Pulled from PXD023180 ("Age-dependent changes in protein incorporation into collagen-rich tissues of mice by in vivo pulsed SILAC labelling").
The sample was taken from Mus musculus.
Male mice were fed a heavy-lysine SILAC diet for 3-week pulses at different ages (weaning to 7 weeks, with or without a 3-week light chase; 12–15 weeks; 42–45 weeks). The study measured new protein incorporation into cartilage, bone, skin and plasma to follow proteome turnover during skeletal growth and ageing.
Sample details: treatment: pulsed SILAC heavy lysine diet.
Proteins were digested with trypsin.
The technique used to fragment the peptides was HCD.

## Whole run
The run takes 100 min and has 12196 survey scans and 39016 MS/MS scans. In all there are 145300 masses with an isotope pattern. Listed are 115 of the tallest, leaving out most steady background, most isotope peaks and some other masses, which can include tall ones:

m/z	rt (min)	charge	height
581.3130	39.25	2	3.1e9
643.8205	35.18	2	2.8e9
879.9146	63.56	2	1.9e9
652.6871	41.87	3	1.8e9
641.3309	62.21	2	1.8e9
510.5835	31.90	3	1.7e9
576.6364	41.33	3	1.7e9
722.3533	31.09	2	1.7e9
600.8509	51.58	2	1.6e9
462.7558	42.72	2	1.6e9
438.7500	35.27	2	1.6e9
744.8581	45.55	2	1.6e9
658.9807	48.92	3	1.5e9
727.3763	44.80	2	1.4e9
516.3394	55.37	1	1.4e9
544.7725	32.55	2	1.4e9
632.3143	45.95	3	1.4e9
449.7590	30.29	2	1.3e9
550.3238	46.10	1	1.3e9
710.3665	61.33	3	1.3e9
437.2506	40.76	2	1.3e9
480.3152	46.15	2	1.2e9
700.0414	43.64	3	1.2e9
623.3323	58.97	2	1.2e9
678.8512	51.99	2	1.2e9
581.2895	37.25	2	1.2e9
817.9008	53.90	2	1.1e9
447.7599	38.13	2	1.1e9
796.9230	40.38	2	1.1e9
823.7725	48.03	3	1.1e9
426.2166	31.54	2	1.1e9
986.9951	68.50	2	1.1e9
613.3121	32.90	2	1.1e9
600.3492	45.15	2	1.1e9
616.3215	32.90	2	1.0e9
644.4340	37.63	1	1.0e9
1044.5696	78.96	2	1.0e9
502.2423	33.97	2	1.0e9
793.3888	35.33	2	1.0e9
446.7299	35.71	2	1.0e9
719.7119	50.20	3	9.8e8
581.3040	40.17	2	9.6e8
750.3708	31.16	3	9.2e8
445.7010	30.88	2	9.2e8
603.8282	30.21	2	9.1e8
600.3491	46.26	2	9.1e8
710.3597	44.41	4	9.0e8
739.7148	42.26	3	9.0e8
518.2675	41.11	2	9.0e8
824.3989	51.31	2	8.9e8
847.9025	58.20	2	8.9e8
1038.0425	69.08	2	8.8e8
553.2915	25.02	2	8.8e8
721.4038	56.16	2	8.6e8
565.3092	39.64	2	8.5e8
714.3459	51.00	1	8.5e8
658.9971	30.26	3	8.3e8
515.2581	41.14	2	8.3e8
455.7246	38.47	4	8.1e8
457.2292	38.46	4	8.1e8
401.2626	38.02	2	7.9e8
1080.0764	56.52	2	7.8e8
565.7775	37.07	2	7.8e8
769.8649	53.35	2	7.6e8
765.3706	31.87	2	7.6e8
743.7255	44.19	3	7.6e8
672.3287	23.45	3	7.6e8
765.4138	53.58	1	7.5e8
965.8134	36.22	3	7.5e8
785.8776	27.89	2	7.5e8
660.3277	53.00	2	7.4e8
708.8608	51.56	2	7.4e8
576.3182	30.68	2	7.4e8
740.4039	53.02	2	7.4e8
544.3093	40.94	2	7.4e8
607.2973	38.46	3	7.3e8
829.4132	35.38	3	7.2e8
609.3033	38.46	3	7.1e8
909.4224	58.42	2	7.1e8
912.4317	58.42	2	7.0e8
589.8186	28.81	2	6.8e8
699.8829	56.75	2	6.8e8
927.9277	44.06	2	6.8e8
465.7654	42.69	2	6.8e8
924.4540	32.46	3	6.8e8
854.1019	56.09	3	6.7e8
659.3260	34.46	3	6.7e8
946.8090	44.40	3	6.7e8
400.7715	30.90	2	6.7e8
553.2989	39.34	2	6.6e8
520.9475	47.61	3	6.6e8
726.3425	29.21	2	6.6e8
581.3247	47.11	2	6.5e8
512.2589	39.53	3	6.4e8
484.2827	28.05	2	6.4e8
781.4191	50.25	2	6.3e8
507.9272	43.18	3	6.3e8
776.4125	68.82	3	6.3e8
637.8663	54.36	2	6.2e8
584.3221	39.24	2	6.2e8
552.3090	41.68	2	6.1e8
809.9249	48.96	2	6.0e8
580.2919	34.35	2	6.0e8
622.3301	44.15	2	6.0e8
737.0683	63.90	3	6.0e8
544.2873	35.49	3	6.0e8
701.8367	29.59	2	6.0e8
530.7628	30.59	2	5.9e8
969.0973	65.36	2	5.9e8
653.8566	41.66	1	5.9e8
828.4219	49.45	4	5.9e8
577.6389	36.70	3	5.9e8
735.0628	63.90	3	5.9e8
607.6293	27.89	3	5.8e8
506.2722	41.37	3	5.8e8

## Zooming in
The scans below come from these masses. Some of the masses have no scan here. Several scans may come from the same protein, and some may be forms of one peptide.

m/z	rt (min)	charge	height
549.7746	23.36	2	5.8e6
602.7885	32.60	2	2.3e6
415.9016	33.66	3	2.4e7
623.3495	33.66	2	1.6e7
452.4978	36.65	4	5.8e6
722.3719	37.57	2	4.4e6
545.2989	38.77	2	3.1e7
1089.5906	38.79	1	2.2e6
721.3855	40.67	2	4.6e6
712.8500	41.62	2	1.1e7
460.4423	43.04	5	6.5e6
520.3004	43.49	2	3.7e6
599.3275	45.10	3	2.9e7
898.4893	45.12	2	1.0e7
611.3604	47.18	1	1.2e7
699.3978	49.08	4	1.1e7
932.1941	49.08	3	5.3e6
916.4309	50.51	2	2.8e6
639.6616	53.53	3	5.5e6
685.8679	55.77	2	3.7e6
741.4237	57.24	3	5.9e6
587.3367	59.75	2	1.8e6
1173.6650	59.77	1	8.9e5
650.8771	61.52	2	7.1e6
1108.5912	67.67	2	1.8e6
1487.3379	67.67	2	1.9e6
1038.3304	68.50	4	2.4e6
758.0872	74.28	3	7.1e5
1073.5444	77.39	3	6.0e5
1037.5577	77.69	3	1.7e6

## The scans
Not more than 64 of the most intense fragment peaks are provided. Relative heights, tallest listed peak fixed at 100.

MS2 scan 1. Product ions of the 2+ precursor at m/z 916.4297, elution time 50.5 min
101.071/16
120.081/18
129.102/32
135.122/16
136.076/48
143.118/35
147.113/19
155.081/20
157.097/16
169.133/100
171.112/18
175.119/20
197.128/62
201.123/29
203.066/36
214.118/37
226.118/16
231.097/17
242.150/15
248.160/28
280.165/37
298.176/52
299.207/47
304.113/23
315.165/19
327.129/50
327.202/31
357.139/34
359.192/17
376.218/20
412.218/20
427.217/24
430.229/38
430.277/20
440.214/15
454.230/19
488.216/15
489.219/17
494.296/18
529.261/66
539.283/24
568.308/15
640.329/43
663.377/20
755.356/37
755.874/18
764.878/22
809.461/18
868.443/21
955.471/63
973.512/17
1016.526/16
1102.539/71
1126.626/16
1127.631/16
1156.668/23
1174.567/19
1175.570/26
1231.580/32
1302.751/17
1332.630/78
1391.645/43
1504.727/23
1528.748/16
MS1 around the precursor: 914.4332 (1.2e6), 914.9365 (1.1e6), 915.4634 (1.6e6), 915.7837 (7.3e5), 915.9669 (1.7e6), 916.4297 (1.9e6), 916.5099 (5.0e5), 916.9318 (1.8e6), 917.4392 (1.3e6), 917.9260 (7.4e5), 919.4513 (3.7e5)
Fragment assignments:
ion	m/z
y1	147.113
y2	248.160
y3	376.218
y4	539.283
y5	640.329
y6	755.356
y7	868.443
y8	955.471
y9	1102.539
y10	1231.580
y11	1332.630
y13	1528.748
y13++	764.878
b2	203.066
b3	304.113
y1-H2O	129.102
y3-NH3	359.192
y13-H2O++	755.874
int TPV-H2O	280.165
int TPV	298.176
int PVTE	427.217
Imm-Q	101.071
Imm-F	120.081
Imm-Y	136.076
Sequence: SDTPVTEFSLDTYQTK
Confidence in the match: firm, 99%
Protein: Collagen alpha-3(VI) chain (Col6a3, E9PWQ3)

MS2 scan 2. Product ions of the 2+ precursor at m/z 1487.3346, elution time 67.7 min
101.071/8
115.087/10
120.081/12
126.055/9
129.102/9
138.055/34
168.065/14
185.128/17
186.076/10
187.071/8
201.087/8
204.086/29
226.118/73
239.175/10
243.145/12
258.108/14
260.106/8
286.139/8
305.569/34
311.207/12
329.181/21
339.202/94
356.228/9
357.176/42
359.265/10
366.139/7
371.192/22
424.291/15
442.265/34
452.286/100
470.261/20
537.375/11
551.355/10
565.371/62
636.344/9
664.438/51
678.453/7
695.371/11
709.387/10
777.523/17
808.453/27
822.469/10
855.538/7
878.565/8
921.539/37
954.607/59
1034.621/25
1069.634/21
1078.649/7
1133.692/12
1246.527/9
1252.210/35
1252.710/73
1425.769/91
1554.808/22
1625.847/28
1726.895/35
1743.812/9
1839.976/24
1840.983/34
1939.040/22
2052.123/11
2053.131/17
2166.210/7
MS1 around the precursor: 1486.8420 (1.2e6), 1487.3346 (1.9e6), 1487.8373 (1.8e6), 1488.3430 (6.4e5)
Fragment assignments:
ion	m/z
y3	359.265
y8	855.538
y9	954.607
y10	1069.634
y14	1425.769
y15	1554.808
y16	1625.847
y17	1726.895
y18	1839.976
y19	1939.040
y20	2052.123
y24++	1252.210
b2	185.128
b4	371.192
b5	470.261
b7	695.371
b8	808.453
b9	921.539
b10	1034.621
b11	1133.692
y1-H2O	129.102
a5	442.265
int AEG	258.108
int EGV	286.139
int PQL	339.202
int AEGV	357.176
int PQLL	452.286
int PQLLI	565.371
int PQLLIV	664.438
Imm-Q	101.071
y24++ 13C	1252.710
y18 13C	1840.983
y20 13C	2053.131
Sequence: IAEGVPQLLIVLTAEPSGDDVRGPSVVLK via the M+1 peak
Confidence in the match: firm, 99%
Protein: Collagen alpha-3(VI) chain (Col6a3, E9PWQ3)

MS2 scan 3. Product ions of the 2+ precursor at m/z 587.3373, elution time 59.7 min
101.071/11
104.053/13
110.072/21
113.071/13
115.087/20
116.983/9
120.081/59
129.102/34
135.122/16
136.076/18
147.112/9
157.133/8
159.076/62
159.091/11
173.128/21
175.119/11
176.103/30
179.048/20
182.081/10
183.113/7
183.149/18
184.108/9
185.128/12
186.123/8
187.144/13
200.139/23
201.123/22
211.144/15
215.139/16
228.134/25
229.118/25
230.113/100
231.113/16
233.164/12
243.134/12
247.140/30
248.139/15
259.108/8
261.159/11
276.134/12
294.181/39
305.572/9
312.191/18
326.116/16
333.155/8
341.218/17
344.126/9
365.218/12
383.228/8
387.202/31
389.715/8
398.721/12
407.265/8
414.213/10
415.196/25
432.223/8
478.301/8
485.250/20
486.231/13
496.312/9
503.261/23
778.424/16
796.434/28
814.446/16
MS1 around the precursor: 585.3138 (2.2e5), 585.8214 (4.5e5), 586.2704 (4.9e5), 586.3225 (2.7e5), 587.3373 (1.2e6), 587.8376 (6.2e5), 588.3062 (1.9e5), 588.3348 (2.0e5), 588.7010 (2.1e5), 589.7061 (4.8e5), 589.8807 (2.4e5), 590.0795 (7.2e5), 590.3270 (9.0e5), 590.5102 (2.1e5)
Fragment assignments:
ion	m/z
y1	176.103
y2	247.140
b2	276.134
b3	333.155
b4	432.223
b5	503.261
b8	814.446
y1-NH3	159.076
y2-NH3	230.113
b2-NH3	259.108
b4-H2O	414.213
b4-NH3	415.196
b5-H2O	485.250
b5-NH3	486.231
b8-H2O	796.434
a1	101.071
a2	248.139
int IA-CO	157.133
int PL-CO	183.149
int IA	185.128
int LT-CO	187.144
int PL	211.144
int LT	215.139
int GVA	228.134
int PLT-H2O	294.181
int PLT	312.191
int APLT	383.228
int PLTIA	496.312
Imm-F	120.081
Sequence: QFGVAPLTIAR[+0.9840]
Confidence in the match: good, 90%
Protein: Collagen alpha-3(VI) chain (Col6a3, E9PWQ3)

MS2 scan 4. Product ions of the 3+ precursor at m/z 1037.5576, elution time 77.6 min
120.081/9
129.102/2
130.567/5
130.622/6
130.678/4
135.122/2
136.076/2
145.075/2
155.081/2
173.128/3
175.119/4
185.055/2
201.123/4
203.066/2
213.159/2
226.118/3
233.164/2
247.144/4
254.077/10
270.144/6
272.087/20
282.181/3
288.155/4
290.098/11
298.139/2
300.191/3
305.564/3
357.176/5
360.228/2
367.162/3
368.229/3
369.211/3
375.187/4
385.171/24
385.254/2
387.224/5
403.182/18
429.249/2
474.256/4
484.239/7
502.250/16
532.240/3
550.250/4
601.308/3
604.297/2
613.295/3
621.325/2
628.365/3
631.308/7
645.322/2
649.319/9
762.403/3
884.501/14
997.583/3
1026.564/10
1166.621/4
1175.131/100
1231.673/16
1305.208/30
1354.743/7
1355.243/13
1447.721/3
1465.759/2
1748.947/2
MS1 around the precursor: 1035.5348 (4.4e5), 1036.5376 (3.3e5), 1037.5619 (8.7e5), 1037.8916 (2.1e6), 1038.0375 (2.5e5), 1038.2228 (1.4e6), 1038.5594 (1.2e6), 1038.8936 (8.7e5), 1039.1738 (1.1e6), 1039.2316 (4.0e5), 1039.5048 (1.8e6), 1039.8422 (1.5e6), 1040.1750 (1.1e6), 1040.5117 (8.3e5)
Fragment assignments:
ion	m/z
y1	175.119
y3	385.254
y8	884.501
y9	997.583
y16	1748.947
y18++	1026.564
y21++	1175.131
y22++	1231.673
y23++	1305.208
y24++	1354.743
b2	203.066
b3	290.098
b4	403.182
b5	502.250
b6	649.319
b7	762.403
y3-NH3	368.229
y21-NH3++	1166.621
b2-H2O	185.055
b3-H2O	272.087
b4-H2O	385.171
b5-H2O	484.239
b6-H2O	631.308
a4	375.187
a5	474.256
a6	621.325
int SL-CO	173.128
int SL	201.123
int LV	213.159
int VF	247.144
int SSL-H2O	270.144
int IPA	282.181
int SSL	288.155
int PAE	298.139
int SLV	300.191
int LVF	360.228
int SSLV	387.224
int FIPA	429.249
int PAEFR	601.308
Imm-F	120.081
y24++ 13C	1355.243
Sequence: DSSLVFIPAEFRPAPLQNMLPSLMAPLR
Confidence in the match: good, 90%
Protein: Collagen alpha-3(VI) chain (Col6a3, E9PWQ3)

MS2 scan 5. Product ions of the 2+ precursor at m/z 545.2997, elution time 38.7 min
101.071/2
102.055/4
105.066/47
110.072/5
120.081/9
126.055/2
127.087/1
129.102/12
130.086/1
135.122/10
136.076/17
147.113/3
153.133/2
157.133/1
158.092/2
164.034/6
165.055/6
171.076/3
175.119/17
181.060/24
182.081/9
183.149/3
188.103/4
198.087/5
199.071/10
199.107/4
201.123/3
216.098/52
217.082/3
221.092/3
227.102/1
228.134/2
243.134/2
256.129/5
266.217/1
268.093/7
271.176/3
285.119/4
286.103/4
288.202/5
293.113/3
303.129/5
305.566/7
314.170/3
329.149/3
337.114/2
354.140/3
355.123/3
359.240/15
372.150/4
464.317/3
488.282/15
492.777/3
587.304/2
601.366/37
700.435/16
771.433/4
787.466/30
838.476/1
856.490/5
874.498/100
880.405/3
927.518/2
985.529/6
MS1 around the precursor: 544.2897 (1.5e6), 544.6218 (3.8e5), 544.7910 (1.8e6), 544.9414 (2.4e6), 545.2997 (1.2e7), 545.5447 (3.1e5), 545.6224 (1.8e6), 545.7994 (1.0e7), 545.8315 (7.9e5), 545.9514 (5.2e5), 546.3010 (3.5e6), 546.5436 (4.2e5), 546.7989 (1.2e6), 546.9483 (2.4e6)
Fragment assignments:
ion	m/z
y1	175.119
y2	288.202
y3	359.240
y4	488.282
y5	601.366
y6	700.435
y7	787.466
y8	874.498
b2	216.098
b3	303.129
y1-NH3	158.092
y2-NH3	271.176
y8-H2O	856.490
y9-NH3	985.529
y9-H2O++	492.777
b2-H2O	198.087
b2-NH3	199.071
b3-H2O	285.119
b3-NH3	286.103
b4-H2O	372.150
a2	188.103
int LE	243.134
int LEA	314.170
Imm-Q	101.071
Imm-E	102.055
Sequence: SQSSVLEAIR
Confidence in the match: firm, 99%
Protein: Collagen alpha-3(VI) chain (Col6a3, E9PWQ3)

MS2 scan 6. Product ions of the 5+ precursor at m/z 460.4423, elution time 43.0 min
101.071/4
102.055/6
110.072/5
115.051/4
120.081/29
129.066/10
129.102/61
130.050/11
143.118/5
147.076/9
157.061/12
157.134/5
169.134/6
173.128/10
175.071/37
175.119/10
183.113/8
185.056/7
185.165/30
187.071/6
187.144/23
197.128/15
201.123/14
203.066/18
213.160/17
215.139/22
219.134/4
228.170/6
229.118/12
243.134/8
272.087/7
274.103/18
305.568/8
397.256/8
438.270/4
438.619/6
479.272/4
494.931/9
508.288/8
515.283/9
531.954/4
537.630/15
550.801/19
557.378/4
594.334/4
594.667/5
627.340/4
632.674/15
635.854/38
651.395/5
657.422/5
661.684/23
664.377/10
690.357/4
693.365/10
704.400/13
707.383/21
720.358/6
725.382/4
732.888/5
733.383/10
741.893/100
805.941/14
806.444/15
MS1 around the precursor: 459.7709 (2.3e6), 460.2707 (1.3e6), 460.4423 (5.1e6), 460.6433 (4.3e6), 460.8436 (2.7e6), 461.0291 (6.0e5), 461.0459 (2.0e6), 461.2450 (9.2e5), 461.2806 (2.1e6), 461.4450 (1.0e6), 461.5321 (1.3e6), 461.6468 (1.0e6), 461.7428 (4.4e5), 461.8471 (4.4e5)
Fragment assignments:
ion	m/z
y1	175.119
y4	508.288
y8++	515.283
y9++	550.801
y11++	635.854
y12++	693.365
y13++	741.893
y13+++	494.931
y14++	805.941
y14+++	537.630
y16+++	594.334
y17+++	632.674
y18+++	661.684
b2	229.118
y11-NH3++	627.340
y13-H2O++	732.888
y13-NH3++	733.383
a2	201.123
int SS-CO	147.076
int SS-H2O	157.061
int SS	175.071
int DS-H2O	185.056
int DA	187.071
int DS	203.066
int VK	228.170
int SDA	274.103
Imm-H	110.072
Imm-F	120.081
y16+++ 13C	594.667
y14++ 13C	806.444
Sequence: IDSSDAVKPDGIAHIRDFVSR
Confidence in the match: firm, 99%
Protein: Collagen alpha-3(VI) chain (Col6a3, E9PWQ3)

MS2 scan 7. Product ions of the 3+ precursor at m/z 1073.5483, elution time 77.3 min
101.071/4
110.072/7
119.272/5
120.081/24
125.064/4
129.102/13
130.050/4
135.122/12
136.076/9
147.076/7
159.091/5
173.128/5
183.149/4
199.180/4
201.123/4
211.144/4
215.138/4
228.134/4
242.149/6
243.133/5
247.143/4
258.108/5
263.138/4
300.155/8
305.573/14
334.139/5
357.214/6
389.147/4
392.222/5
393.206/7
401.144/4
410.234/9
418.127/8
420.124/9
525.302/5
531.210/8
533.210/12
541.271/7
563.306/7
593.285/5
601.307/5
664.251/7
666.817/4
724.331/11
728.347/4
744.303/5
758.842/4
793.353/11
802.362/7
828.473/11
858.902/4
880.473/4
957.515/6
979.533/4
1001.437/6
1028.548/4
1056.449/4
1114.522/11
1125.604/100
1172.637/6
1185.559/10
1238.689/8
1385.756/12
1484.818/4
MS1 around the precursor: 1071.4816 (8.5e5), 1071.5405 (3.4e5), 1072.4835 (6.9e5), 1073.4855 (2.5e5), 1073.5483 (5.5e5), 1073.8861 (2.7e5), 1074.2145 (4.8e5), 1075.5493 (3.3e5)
Fragment assignments:
ion	m/z
y1	147.076
y3	357.214
y5	525.302
y7	828.473
y8	957.515
y9	1028.548
y10	1125.604
y10++	563.306
y11	1238.689
y12	1385.756
y13	1484.818
b3	258.108
b7	744.303
b9	1001.437
b10	1114.522
b11	1185.559
b11++	593.285
b12++	666.817
b13++	724.331
y1-NH3	130.050
y2-H2O	242.149
y2-NH3	243.133
b14-H2O++	758.842
b15-H2O++	802.362
b16-H2O++	858.902
int SL-CO	173.128
int IP-CO	183.149
int SL	201.123
int IP	211.144
int VF	247.143
int AFD	334.139
int PAEFR	601.307
Imm-Q	101.071
Imm-F	120.081
Sequence: AADEDELKEIAFDSSLVFIPAEFRPAPLQ
Confidence in the match: firm, 99%
Protein: Collagen alpha-3(VI) chain (Col6a3, E9PWQ3)

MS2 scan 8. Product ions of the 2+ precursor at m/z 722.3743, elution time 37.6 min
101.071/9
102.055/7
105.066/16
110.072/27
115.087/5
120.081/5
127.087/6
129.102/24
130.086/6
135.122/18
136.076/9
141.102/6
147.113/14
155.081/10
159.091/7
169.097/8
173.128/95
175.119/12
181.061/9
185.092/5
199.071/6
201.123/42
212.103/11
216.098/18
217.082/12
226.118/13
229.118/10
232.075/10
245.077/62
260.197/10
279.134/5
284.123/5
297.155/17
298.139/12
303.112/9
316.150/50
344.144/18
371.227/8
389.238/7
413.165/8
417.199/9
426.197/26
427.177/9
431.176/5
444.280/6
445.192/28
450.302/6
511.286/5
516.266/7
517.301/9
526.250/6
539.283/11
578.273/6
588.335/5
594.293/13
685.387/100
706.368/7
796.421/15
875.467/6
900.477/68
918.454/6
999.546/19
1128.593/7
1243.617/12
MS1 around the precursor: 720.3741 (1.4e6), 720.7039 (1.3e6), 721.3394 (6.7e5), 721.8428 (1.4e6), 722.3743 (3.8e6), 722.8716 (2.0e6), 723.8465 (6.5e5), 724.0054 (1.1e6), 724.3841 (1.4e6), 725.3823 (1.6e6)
Fragment assignments:
ion	m/z
y1	147.113
y2	260.197
y3	389.238
y4	517.301
y5	588.335
y6	685.387
y8	900.477
y9	999.546
y10	1128.593
y11	1243.617
b2	201.123
b3	316.150
b4	445.192
y1-H2O	129.102
y1-NH3	130.086
y3-H2O	371.227
y7-NH3	796.421
b3-H2O	298.139
b4-H2O	427.177
b5-H2O	526.250
a2	173.128
a4	417.199
int PA-CO	141.102
int PA	169.097
int SQ	216.098
int DE-CO	217.082
int QP	226.118
int LD	229.118
int DE	245.077
int QPA	297.155
int DEV	344.144
int PAQE	426.197
int DEVS	431.176
int PAQEL	539.283
Imm-Q	101.071
Imm-E	102.055
Sequence: SLDEVSQPAQELK
Confidence in the match: good, 90%
Protein: Collagen alpha-3(VI) chain (Col6a3, E9PWQ3)

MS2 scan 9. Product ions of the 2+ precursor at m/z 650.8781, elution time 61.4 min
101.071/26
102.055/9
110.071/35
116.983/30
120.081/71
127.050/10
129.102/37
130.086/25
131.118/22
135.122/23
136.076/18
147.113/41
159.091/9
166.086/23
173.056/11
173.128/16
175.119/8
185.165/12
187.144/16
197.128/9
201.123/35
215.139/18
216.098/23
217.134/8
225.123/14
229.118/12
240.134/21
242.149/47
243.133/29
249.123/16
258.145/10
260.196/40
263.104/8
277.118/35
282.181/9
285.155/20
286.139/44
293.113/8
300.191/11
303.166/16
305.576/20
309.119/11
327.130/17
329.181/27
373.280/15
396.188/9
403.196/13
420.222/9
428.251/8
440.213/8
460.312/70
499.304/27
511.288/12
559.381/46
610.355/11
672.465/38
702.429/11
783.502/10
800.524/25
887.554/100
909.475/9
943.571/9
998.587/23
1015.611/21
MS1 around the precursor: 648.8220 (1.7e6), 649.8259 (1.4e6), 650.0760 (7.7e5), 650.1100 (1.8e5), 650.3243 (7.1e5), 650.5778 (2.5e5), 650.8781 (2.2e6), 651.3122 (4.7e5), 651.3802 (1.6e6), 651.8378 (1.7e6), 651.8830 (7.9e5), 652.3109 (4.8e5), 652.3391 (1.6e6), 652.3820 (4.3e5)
Fragment assignments:
ion	m/z
y1	147.113
y2	260.196
y3	373.280
y4	460.312
y5	559.381
y6	672.465
y7	800.524
y8	887.554
y9	1015.611
b2	173.056
b3	286.139
y1-H2O	129.102
y1-NH3	130.086
y7-NH3	783.502
y9-NH3	998.587
y9-H2O++	499.304
b4-H2O	396.188
a3	258.145
int IVS-H2O	282.181
int IVS	300.191
int LQS	329.181
int SQIV	428.251
Imm-Q	101.071
Sequence: GDLQSQIVSLLK
Confidence in the match: firm, 99%
Protein: Collagen alpha-3(VI) chain (Col6a3, E9PWQ3)

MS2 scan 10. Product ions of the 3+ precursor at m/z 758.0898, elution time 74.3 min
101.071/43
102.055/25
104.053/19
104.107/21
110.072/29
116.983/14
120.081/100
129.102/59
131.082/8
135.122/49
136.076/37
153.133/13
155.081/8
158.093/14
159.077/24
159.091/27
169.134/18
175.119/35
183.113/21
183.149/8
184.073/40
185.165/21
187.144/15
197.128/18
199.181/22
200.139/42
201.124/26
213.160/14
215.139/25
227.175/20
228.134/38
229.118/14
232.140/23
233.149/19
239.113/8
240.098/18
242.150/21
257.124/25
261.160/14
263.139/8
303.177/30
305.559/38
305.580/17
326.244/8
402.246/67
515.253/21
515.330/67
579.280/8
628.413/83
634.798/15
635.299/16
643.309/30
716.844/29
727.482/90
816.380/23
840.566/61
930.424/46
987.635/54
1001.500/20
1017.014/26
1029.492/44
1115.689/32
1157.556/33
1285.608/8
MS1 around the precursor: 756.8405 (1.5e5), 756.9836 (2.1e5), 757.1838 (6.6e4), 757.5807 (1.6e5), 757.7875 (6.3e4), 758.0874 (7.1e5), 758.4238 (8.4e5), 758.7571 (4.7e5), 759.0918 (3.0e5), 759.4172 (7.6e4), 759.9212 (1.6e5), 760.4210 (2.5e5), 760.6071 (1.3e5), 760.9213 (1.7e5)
Fragment assignments:
ion	m/z
y1	175.119
y2	232.140
y3	303.177
y4	402.246
y5	515.330
y6	628.413
y7	727.482
y8	840.566
y9	987.635
y10	1115.689
b2	159.077
b8	816.380
b9	930.424
b10	1029.492
b10++	515.253
b11	1157.556
b11++	579.280
b12	1285.608
b12++	643.309
b13++	716.844
y1-NH3	158.093
b12-NH3++	634.798
a2	131.082
a10	1001.500
int LV-CO	185.165
int LL-CO	199.181
int VQ-CO	200.139
int LV	213.160
int LL	227.175
int VQ	228.134
int QQ	257.124
int FL	261.160
int LVL	326.244
Imm-Q	101.071
Imm-E	102.055
Imm-F	120.081
b12-NH3++ 13C	635.299
Sequence: SAGSRIEDNVQQFLVLLVAGR
Confidence in the match: good, 90%
Protein: Collagen alpha-3(VI) chain (Col6a3, E9PWQ3)

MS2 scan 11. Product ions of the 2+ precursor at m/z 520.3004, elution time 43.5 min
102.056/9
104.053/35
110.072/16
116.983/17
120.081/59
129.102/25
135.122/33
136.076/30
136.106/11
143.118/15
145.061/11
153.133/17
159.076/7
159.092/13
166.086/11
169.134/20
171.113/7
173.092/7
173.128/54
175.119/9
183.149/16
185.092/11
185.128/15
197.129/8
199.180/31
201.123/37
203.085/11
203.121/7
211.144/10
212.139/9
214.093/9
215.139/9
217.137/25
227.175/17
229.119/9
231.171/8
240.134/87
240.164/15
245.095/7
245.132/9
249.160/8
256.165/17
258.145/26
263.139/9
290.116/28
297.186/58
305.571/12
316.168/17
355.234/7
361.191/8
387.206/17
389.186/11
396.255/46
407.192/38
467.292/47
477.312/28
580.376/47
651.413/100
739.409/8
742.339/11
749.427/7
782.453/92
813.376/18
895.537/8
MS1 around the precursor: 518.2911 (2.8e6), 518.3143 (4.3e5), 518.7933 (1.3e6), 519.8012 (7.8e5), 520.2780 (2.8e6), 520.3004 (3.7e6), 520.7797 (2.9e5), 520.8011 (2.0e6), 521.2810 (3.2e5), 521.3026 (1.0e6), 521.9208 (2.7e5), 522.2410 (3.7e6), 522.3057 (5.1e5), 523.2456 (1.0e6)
Fragment assignments:
ion	m/z
y1	153.133
y2	240.164
y3	297.186
y4	396.255
y5	467.292
y6	580.376
y7	651.413
y8	782.453
y9	895.537
b2	145.061
b3	258.145
b4	389.186
y1-H2O	135.122
y1-NH3	136.106
b3-H2O	240.134
a4	361.191
int AV-CO	143.118
int AV	171.113
int SI-CO	173.128
int AL	185.128
int SI	201.123
int MA	203.085
int IM-CO	217.137
int IM	245.132
int ALA	256.165
int IMA	316.168
int ALAV	355.234
int MALA	387.206
Imm-M	104.053
Sequence: GSIMALAVGSK[+6.0201]
Confidence in the match: firm, 99%
Protein: Collagen alpha-3(VI) chain (Col6a3, E9PWQ3)

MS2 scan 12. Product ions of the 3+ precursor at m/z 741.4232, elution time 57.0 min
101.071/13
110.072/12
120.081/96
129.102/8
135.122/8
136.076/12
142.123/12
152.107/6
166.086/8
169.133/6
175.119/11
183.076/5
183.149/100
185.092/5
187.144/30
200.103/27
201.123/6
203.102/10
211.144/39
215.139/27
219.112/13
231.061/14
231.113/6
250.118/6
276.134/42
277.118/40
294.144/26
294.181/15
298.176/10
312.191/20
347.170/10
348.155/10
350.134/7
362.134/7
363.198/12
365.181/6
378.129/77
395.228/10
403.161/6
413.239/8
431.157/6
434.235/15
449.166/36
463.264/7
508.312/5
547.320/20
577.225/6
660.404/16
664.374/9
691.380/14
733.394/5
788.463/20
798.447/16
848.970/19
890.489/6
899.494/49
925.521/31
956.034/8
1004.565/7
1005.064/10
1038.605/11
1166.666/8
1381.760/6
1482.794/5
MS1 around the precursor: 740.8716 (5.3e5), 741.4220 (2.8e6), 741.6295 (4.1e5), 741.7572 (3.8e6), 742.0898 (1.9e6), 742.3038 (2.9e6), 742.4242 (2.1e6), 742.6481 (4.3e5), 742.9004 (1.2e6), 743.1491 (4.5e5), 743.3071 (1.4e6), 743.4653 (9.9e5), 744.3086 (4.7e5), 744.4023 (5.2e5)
Fragment assignments:
ion	m/z
y1	175.119
y3	363.198
y4	434.235
y5	547.320
y6	660.404
y7	788.463
y8	925.521
y8++	463.264
y9	1038.605
y10	1166.666
y12	1381.760
y12++	691.380
y13	1482.794
y14++	798.447
y15++	848.970
y16++	899.494
y17++	956.034
y18++	1004.565
b2	215.139
b3	312.191
y13-NH3++	733.394
y16-H2O++	890.489
b3-H2O	294.181
b5-H2O	508.312
a2	187.144
int TPIT	413.239
Imm-Q	101.071
Imm-H	110.072
y18++ 13C	1005.064
Sequence: LTPITTLTSQQIHQILASTR
Confidence in the match: firm, 99%
Protein: Collagen alpha-3(VI) chain (Col6a3, E9PWQ3)

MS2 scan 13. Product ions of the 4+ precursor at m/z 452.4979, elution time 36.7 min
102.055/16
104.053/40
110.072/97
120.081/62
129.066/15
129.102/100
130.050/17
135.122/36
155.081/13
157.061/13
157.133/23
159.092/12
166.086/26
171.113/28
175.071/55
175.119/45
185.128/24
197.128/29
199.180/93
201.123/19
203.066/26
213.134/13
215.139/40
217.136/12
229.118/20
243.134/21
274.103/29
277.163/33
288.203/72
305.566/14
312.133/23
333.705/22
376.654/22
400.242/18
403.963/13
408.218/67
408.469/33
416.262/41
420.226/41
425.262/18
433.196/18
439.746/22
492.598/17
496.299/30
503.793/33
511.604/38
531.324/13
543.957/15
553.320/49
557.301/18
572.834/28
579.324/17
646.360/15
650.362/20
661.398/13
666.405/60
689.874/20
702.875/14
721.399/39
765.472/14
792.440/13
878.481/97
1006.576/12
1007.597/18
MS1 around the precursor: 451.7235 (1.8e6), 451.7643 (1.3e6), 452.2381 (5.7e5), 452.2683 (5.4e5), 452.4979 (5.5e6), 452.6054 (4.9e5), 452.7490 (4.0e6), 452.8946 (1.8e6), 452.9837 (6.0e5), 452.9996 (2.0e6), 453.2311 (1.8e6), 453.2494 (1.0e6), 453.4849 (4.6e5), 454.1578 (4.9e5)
Fragment assignments:
ion	m/z
y1	175.119
y2	288.203
y3	425.262
y3++	213.134
y4	496.299
y6	666.405
y6++	333.705
y8	878.481
y8++	439.746
y9	1006.576
y9++	503.793
y12++	646.360
y13++	689.874
a2	199.180
int SDA	274.103
Imm-H	110.072
Sequence: LIDSSDAVKPDGIAHIR
Confidence in the match: firm, 98%
Protein: Collagen alpha-3(VI) chain (Col6a3, E9PWQ3)

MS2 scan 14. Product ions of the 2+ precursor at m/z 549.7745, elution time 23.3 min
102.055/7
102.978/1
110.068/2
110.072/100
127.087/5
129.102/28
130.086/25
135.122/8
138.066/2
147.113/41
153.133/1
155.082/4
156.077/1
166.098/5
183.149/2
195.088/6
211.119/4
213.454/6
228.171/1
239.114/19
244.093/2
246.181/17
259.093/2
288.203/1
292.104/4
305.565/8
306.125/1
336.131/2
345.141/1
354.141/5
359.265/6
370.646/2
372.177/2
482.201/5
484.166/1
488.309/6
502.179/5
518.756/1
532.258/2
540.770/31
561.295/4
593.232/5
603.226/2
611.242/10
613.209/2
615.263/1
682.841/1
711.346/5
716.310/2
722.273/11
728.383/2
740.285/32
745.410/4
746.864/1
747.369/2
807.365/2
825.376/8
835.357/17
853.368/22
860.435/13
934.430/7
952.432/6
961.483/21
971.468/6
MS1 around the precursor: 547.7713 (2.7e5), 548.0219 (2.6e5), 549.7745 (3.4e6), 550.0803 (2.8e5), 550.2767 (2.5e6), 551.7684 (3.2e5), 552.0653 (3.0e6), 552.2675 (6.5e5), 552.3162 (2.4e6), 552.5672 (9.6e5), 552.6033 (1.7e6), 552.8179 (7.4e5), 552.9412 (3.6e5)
Fragment assignments:
ion	m/z
y1	147.113
y2	246.181
y3	359.265
y4	488.309
y6	745.410
y7	860.435
y8	961.483
b2	239.114
b3	354.141
b4	482.201
b5	611.242
b5++	306.125
b6	740.285
b6++	370.646
b7	853.368
b8	952.432
y1-H2O	129.102
y1-NH3	130.086
y2-H2O	228.171
y6-NH3	728.383
b3-H2O	336.131
b5-H2O	593.232
b6-H2O	722.273
b7-H2O	835.357
b8-H2O	934.430
a2	211.119
a7	825.376
prec-H2O++	540.770
int DQ	244.093
int EE	259.093
int TDQ	345.141
int EEL	372.177
int DQEE	502.179
Imm-E	102.055
Imm-H	110.072
Sequence: HTDQEELVK
Confidence in the match: firm, 99%
Protein: Collagen alpha-3(VI) chain (Col6a3, E9PWQ3)

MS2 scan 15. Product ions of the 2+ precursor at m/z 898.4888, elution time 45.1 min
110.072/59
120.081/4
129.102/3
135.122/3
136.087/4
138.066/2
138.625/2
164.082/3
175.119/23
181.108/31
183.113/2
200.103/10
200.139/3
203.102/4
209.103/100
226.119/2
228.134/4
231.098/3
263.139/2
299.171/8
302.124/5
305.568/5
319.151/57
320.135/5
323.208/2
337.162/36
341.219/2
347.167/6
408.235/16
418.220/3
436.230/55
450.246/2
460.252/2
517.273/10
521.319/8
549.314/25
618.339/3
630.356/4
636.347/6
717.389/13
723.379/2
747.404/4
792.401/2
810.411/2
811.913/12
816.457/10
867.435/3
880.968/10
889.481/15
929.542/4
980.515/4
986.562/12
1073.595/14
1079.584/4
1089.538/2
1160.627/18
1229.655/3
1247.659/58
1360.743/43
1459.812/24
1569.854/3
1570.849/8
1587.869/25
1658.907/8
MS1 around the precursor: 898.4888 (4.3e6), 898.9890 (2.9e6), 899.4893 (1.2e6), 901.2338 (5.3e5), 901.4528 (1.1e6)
Fragment assignments:
ion	m/z
y1	175.119
y3	347.167
y4	460.252
y5	517.273
y6	630.356
y7	717.389
y8	816.457
y9	929.542
y10	986.562
y11	1073.595
y12	1160.627
y13	1247.659
y14	1360.743
y15	1459.812
y16	1587.869
y17	1658.907
b2	209.103
b3	337.162
b4	436.230
b5	549.314
b6	636.347
b7	723.379
b8	810.411
b9	867.435
b10	980.515
b11	1079.584
y13-H2O	1229.655
y16-H2O	1569.854
y16-NH3	1570.849
b3-H2O	319.151
b3-NH3	320.135
b4-H2O	418.220
b6-H2O	618.339
b8-H2O	792.401
a2	181.108
a4	408.235
a5	521.319
prec-H2O++	889.481
int AQ	200.103
int QV-CO	200.139
int QV	228.134
int AQV	299.171
int QVI	341.219
Imm-H	110.072
Sequence: HAQVISSSGIVSLGIGDR
Confidence in the match: firm, 99%
Protein: Collagen alpha-3(VI) chain (Col6a3, E9PWQ3)

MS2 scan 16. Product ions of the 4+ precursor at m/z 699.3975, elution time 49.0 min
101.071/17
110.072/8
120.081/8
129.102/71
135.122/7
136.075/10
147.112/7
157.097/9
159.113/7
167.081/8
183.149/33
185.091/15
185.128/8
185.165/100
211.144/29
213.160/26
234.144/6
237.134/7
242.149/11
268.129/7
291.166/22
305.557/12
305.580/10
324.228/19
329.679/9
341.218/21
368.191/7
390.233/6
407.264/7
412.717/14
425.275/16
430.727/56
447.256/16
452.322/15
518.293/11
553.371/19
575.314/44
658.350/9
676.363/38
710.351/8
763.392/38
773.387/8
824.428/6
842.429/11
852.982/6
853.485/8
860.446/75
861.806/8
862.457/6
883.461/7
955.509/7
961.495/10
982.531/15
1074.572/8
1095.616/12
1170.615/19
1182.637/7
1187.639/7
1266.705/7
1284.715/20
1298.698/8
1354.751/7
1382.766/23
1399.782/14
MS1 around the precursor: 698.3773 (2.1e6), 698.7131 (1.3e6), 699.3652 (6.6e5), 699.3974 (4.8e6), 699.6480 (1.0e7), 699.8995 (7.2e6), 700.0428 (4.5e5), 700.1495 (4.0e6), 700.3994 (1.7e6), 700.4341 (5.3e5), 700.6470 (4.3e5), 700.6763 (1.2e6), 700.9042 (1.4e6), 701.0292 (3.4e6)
Fragment assignments:
ion	m/z
y1	147.112
y2	234.144
y3	291.166
y4	390.233
y5	447.256
y6	518.293
y7	575.314
y8	676.363
y9	763.392
y10	860.446
y10++	430.727
y11	961.495
y12	1074.572
y14	1284.715
b2	213.160
b3	341.218
b7	853.485
b8	982.531
b9	1095.616
b10	1182.637
b12	1382.766
y1-H2O	129.102
y8-H2O	658.350
y8-H2O++	329.679
y10-H2O	842.429
y14-H2O	1266.705
a2	185.165
int GV	157.097
int PS-H2O	167.081
int PI-CO	183.149
int PS	185.091
int PI	211.144
int IQ	242.149
int PIL	324.228
int PILT	425.275
int LKPI	452.322
Imm-Q	101.071
Sequence: VIQLNREELSSLKPILTPSTGAGVGSK
Confidence in the match: firm, 99%
Protein: Collagen alpha-3(VI) chain (Col6a3, E9PWQ3)

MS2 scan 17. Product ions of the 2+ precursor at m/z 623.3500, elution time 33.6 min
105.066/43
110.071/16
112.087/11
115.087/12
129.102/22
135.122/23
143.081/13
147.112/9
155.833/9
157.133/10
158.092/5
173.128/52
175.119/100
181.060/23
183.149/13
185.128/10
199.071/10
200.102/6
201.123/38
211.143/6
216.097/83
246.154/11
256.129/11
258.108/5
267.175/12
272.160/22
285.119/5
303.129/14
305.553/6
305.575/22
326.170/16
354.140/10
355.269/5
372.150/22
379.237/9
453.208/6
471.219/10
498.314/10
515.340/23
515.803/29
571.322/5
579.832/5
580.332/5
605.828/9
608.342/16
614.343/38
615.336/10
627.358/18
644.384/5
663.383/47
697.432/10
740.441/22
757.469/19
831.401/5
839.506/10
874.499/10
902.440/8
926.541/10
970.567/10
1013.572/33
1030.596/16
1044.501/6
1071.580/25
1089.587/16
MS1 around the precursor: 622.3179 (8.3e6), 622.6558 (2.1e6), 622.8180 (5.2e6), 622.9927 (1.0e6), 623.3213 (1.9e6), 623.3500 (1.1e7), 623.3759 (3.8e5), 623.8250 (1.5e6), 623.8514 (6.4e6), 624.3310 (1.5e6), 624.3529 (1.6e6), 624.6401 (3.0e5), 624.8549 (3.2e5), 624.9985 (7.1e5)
Against scan 5, the neutral mass is about 156.10 Da heavier. Shared peaks include scan 5's b2, b3 and y1. Shifted by that mass: scan 5's y3 to 515.340 (y4 here), y4 to 644.384 (y5 here), y5 to 757.469 (y6 here), y8 to 1030.596 (y9 here).
Fragment assignments:
ion	m/z
y1	175.119
y4	515.340
y5	644.384
y6	757.469
y6++	379.237
y9	1030.596
y9++	515.803
y10++	579.832
b2	216.097
b3	303.129
b10	1071.580
y1-NH3	158.092
y4-NH3	498.314
y5-NH3	627.358
y6-NH3	740.441
y7-NH3	839.506
y8-NH3	926.541
y9-NH3	1013.572
y10-NH3++	571.322
b2-NH3	199.071
b3-H2O	285.119
b4-H2O	372.150
b5-H2O	471.219
prec-H2O++	614.343
int AI-CO	157.133
int AI	185.128
Imm-R-NH3	112.087
y10++ 13C	580.332
Sequence: SQSSVLEAIRR
Confidence in the match: firm, 99%
Protein: Collagen alpha-3(VI) chain (Col6a3, E9PWQ3)

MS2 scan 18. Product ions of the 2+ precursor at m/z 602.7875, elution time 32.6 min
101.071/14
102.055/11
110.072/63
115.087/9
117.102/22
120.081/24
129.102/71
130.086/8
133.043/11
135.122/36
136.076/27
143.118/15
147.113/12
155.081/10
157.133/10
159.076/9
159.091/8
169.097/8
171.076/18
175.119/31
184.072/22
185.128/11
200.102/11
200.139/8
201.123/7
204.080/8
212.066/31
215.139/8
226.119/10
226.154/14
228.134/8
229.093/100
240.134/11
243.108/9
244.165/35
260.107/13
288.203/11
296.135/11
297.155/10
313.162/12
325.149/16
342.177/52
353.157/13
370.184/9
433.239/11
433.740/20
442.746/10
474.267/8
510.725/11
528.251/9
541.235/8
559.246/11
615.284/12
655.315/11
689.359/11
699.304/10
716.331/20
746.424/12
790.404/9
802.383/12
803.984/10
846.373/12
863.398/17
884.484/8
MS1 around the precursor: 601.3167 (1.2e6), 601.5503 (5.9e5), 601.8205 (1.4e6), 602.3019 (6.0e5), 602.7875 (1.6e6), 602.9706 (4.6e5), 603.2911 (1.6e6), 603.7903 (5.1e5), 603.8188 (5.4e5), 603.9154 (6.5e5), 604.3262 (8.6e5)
Fragment assignments:
ion	m/z
y2	313.162
y3	370.184
y5	528.251
y6	615.284
y7	716.331
y8	863.398
b2	229.093
b3	342.177
y1-NH3	159.076
y2-NH3	296.135
y3-NH3	353.157
y7-NH3	699.304
y8-NH3	846.373
b2-NH3	212.066
b3-NH3	325.149
Imm-H	110.072
Imm-F	120.081
Sequence: NNLFTSSAGHR[+0.9840]
Confidence in the match: good, 90%
Protein: Collagen alpha-3(VI) chain (Col6a3, E9PWQ3)

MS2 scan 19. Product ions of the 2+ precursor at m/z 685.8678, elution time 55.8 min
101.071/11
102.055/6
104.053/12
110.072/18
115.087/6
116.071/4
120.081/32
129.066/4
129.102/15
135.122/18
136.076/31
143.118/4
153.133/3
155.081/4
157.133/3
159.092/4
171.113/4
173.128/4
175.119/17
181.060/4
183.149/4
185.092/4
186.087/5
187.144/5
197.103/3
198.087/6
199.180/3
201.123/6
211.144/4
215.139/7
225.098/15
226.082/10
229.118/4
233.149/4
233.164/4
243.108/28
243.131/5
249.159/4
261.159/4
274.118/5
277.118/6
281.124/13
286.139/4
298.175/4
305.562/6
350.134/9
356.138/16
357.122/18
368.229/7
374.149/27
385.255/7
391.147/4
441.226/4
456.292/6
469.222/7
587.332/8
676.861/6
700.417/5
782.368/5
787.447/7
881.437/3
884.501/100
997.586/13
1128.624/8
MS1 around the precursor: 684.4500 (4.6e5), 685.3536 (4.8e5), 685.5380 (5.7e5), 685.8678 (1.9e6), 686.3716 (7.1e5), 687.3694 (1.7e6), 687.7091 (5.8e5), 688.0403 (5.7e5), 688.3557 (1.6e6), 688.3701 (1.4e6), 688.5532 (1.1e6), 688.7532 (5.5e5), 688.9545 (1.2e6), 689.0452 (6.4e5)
Relative to scan 4, this peptide measures about 1739.93 Da lighter. Shared peaks include that scan's y1, y3, y8 and y9.
Fragment assignments:
ion	m/z
y1	175.119
y3	385.255
y4	456.292
y5	587.332
y6	700.417
y7	787.447
y8	884.501
y9	997.586
y10	1128.624
b2	243.108
b3	374.149
y3-NH3	368.229
b2-H2O	225.098
b2-NH3	226.082
b3-H2O	356.138
b3-NH3	357.122
b4-H2O	469.222
a1	101.071
prec-H2O++	676.861
int SL-CO	173.128
int LP-CO	183.149
int PS	185.092
int SL	201.123
int LP	211.144
int LPS	298.175
Imm-M	104.053
Sequence: QNMLPSLMAPLR
Confidence in the match: firm, 99%
Protein: Collagen alpha-3(VI) chain (Col6a3, E9PWQ3)

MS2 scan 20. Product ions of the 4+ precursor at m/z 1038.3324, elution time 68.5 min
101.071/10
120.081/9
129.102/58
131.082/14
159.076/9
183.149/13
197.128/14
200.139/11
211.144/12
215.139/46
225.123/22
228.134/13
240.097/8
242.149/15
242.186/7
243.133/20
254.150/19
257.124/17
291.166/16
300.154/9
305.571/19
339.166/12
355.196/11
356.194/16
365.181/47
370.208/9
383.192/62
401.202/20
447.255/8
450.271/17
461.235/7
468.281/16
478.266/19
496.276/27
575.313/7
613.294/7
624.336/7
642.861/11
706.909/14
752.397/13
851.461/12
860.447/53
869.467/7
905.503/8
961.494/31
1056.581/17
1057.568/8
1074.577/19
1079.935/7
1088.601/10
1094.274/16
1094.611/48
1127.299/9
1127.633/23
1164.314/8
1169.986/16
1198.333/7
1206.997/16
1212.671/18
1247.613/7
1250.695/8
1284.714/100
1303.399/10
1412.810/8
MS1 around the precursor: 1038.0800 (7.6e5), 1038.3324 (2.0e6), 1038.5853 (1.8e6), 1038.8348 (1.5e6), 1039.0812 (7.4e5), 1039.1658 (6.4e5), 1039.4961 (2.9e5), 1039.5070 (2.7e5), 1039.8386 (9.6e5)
Fragment assignments:
ion	m/z
y3	291.166
y5	447.255
y7	575.313
y10	860.447
y11	961.494
y12	1074.577
y14	1284.714
y14++	642.861
y15	1412.810
y15++	706.909
b2	243.133
b3	300.154
b4	401.202
b8	869.467
y1-H2O	129.102
b2-H2O	225.123
b4-H2O	383.192
b5-H2O	496.276
b6-H2O	624.336
b7-H2O	752.397
b8-H2O	851.461
a2	215.139
int GT-CO	131.082
int GT	159.076
int PI-CO	183.149
int QV-CO	200.139
int PI	211.144
int QV	228.134
int IQ	242.149
int LK	242.186
int QQ	257.124
int QQV	356.194
int IQQ	370.208
Imm-Q	101.071
Sequence: ELGTIQQVISERVIQLNREELSSLKPILTPSTGAGVGSK via the M+2 peak
Confidence in the match: good, 85%
Other possibilities: none of these, speculative, 15%
Protein: Collagen alpha-3(VI) chain (Col6a3, E9PWQ3)

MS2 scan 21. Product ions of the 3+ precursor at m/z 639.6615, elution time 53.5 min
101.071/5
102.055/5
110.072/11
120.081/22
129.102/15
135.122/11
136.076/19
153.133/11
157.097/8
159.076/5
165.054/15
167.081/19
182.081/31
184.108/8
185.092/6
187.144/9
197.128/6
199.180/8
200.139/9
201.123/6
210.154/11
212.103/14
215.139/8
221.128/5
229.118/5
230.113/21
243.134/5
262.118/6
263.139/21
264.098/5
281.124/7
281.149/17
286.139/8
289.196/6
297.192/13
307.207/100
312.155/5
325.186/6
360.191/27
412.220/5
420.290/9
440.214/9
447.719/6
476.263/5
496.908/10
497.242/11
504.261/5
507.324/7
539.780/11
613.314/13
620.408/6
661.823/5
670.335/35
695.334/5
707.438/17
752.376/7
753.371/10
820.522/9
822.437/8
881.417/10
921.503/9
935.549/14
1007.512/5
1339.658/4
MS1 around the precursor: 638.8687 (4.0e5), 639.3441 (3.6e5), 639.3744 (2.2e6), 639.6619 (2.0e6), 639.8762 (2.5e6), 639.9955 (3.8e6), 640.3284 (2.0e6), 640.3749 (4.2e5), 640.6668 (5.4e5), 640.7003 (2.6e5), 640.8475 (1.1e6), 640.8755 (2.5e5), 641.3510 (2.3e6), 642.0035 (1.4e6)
Fragment assignments:
ion	m/z
y1	182.081
y2	281.149
b8++	447.719
b9	1007.512
b9++	504.261
b10++	539.780
b11++	613.314
b12	1339.658
b12++	670.335
y2-H2O	263.139
b4-NH3++	185.092
b12-NH3++	661.823
b14-H2O++	753.371
a2	159.076
int NPSL	412.220
Imm-E	102.055
Imm-H	110.072
Imm-F	120.081
Imm-Y	136.076
Sequence: ADKAELEHIAFNPSLVY
Confidence in the match: good, 90%
Protein: Collagen alpha-3(VI) chain (Col6a3, E9PWQ3)

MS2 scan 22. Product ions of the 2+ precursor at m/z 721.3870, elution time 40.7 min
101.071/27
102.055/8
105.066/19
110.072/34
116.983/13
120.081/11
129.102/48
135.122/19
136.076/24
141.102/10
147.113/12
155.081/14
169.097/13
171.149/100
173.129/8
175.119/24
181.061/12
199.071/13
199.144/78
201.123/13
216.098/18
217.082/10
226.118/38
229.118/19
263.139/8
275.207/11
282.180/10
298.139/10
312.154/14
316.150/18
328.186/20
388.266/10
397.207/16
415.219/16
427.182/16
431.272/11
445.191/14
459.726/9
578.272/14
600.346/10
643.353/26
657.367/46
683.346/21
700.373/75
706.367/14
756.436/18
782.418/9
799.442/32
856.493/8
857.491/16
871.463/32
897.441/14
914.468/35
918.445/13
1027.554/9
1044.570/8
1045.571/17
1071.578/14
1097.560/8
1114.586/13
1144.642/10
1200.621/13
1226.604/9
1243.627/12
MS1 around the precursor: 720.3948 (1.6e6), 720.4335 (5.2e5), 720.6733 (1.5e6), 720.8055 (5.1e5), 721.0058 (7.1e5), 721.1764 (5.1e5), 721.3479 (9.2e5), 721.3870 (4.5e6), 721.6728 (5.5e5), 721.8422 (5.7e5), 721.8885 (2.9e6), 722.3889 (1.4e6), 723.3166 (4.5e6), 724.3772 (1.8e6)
Fragment assignments:
ion	m/z
y1	175.119
y3	431.272
y5	643.353
y6	700.373
y7	799.442
y8	914.468
y9	1027.554
y10	1114.586
y11	1243.627
b2	199.144
b3	328.186
b4	415.219
y6-NH3	683.346
y7-NH3	782.418
y8-NH3	897.441
y10-NH3	1097.560
y11-NH3	1226.604
b4-H2O	397.207
a2	171.149
int GP	155.081
int SL-CO	173.129
int ES-H2O	199.071
int SL	201.123
int ES	217.082
int VE	229.118
int VES-H2O	298.139
int VES	316.150
int ESLD	445.191
Imm-E	102.055
Sequence: VVESLDVGPDR[+0.9840]VR
Confidence in the match: good, 90%
Protein: Collagen alpha-3(VI) chain (Col6a3, E9PWQ3)

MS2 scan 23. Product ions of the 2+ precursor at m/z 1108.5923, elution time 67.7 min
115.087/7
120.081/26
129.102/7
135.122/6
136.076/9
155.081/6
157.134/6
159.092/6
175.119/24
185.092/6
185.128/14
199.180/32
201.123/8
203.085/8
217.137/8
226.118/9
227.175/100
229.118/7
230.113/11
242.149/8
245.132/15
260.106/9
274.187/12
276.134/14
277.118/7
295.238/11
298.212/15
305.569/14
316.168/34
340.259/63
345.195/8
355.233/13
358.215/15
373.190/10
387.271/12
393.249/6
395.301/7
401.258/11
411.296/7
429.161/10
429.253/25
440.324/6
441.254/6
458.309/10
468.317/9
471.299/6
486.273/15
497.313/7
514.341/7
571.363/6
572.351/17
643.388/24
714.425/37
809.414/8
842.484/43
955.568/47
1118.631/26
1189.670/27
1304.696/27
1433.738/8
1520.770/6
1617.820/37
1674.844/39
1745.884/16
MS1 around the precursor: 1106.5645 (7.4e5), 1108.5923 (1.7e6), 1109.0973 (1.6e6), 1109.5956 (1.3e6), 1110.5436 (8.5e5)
Fragment assignments:
ion	m/z
y1	175.119
y2	274.187
y3	387.271
y4	458.309
y5	572.351
y6	643.388
y7	714.425
y8	842.484
y9	955.568
y10	1118.631
y11	1189.670
y12	1304.696
y13	1433.738
y14	1520.770
y15	1617.820
y15++	809.414
y16	1674.844
y17	1745.884
b2	227.175
b3	340.259
b4	471.299
a2	199.180
int GP	155.081
int AL-CO	157.134
int PS	185.092
int AL	185.128
int MA	203.085
int LM-CO	217.137
int AGP	226.118
int LQ	242.149
int LM	245.132
int MAG	260.106
int LMA	316.168
int LLM	358.215
int LMAG	373.190
int PSED	429.161
int LLMA	429.253
Imm-Y	136.076
Sequence: LLLMAGPSEDAYLQAANALVR
Confidence in the match: firm, 99%
Protein: Collagen alpha-3(VI) chain (Col6a3, E9PWQ3)

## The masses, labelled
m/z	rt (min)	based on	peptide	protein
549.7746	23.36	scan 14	HTDQEELVK	Col6a3
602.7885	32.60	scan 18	NNLFTSSAGHR[+0.9840]	Col6a3
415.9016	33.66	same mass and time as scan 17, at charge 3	SQSSVLEAIRR	Col6a3
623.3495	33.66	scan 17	SQSSVLEAIRR	Col6a3
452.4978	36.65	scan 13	LIDSSDAVKPDGIAHIR	Col6a3
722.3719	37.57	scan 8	SLDEVSQPAQELK	Col6a3
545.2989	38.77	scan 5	SQSSVLEAIR	Col6a3
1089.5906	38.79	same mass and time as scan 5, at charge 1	SQSSVLEAIR	Col6a3
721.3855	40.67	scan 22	VVESLDVGPDR[+0.9840]VR	Col6a3
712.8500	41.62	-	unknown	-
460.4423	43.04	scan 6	IDSSDAVKPDGIAHIRDFVSR	Col6a3
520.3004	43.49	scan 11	GSIMALAVGSK[+6.0201]	Col6a3
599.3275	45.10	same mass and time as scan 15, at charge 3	HAQVISSSGIVSLGIGDR	Col6a3
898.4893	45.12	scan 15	HAQVISSSGIVSLGIGDR	Col6a3
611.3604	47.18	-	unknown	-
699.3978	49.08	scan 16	VIQLNREELSSLKPILTPSTGAGVGSK	Col6a3
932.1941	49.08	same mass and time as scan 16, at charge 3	VIQLNREELSSLKPILTPSTGAGVGSK	Col6a3
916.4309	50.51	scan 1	SDTPVTEFSLDTYQTK	Col6a3
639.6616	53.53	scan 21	ADKAELEHIAFNPSLVY	Col6a3
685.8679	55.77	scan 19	QNMLPSLMAPLR	Col6a3
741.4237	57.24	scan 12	LTPITTLTSQQIHQILASTR	Col6a3
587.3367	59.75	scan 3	QFGVAPLTIAR[+0.9840]	Col6a3
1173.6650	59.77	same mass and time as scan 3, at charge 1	QFGVAPLTIAR[+0.9840]	Col6a3
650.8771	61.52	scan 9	GDLQSQIVSLLK	Col6a3
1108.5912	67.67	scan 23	LLLMAGPSEDAYLQAANALVR	Col6a3
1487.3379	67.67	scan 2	IAEGVPQLLIVLTAEPSGDDVRGPSVVLK via the M+1 peak	Col6a3
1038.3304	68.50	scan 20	ELGTIQQVISERVIQLNREELSSLKPILTPSTGAGVGSK via the M+2 peak	Col6a3
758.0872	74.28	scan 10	SAGSRIEDNVQQFLVLLVAGR	Col6a3
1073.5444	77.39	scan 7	AADEDELKEIAFDSSLVFIPAEFRPAPLQ	Col6a3
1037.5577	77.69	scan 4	DSSLVFIPAEFRPAPLQNMLPSLMAPLR	Col6a3

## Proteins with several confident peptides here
- Scans 1, 2, 3, 4, 5, 6, 7, 8, 9, 10, 11, 12, 13, 14, 15, 16, 17, 18, 19, 20, 21, 22 and 23: 23 peptides of Collagen alpha-3(VI) chain (Col6a3, E9PWQ3). These scans cover residues 533-543, 560-572, 574-624, 683-698, 747-767, 780-796, 930-950, 1002-1013, 1051-1063, 1125-1153, 1190-1228, 1358-1377, 1402-1421, 1437-1458, 1492-1502 and 1556-1573 of its 3284 residues.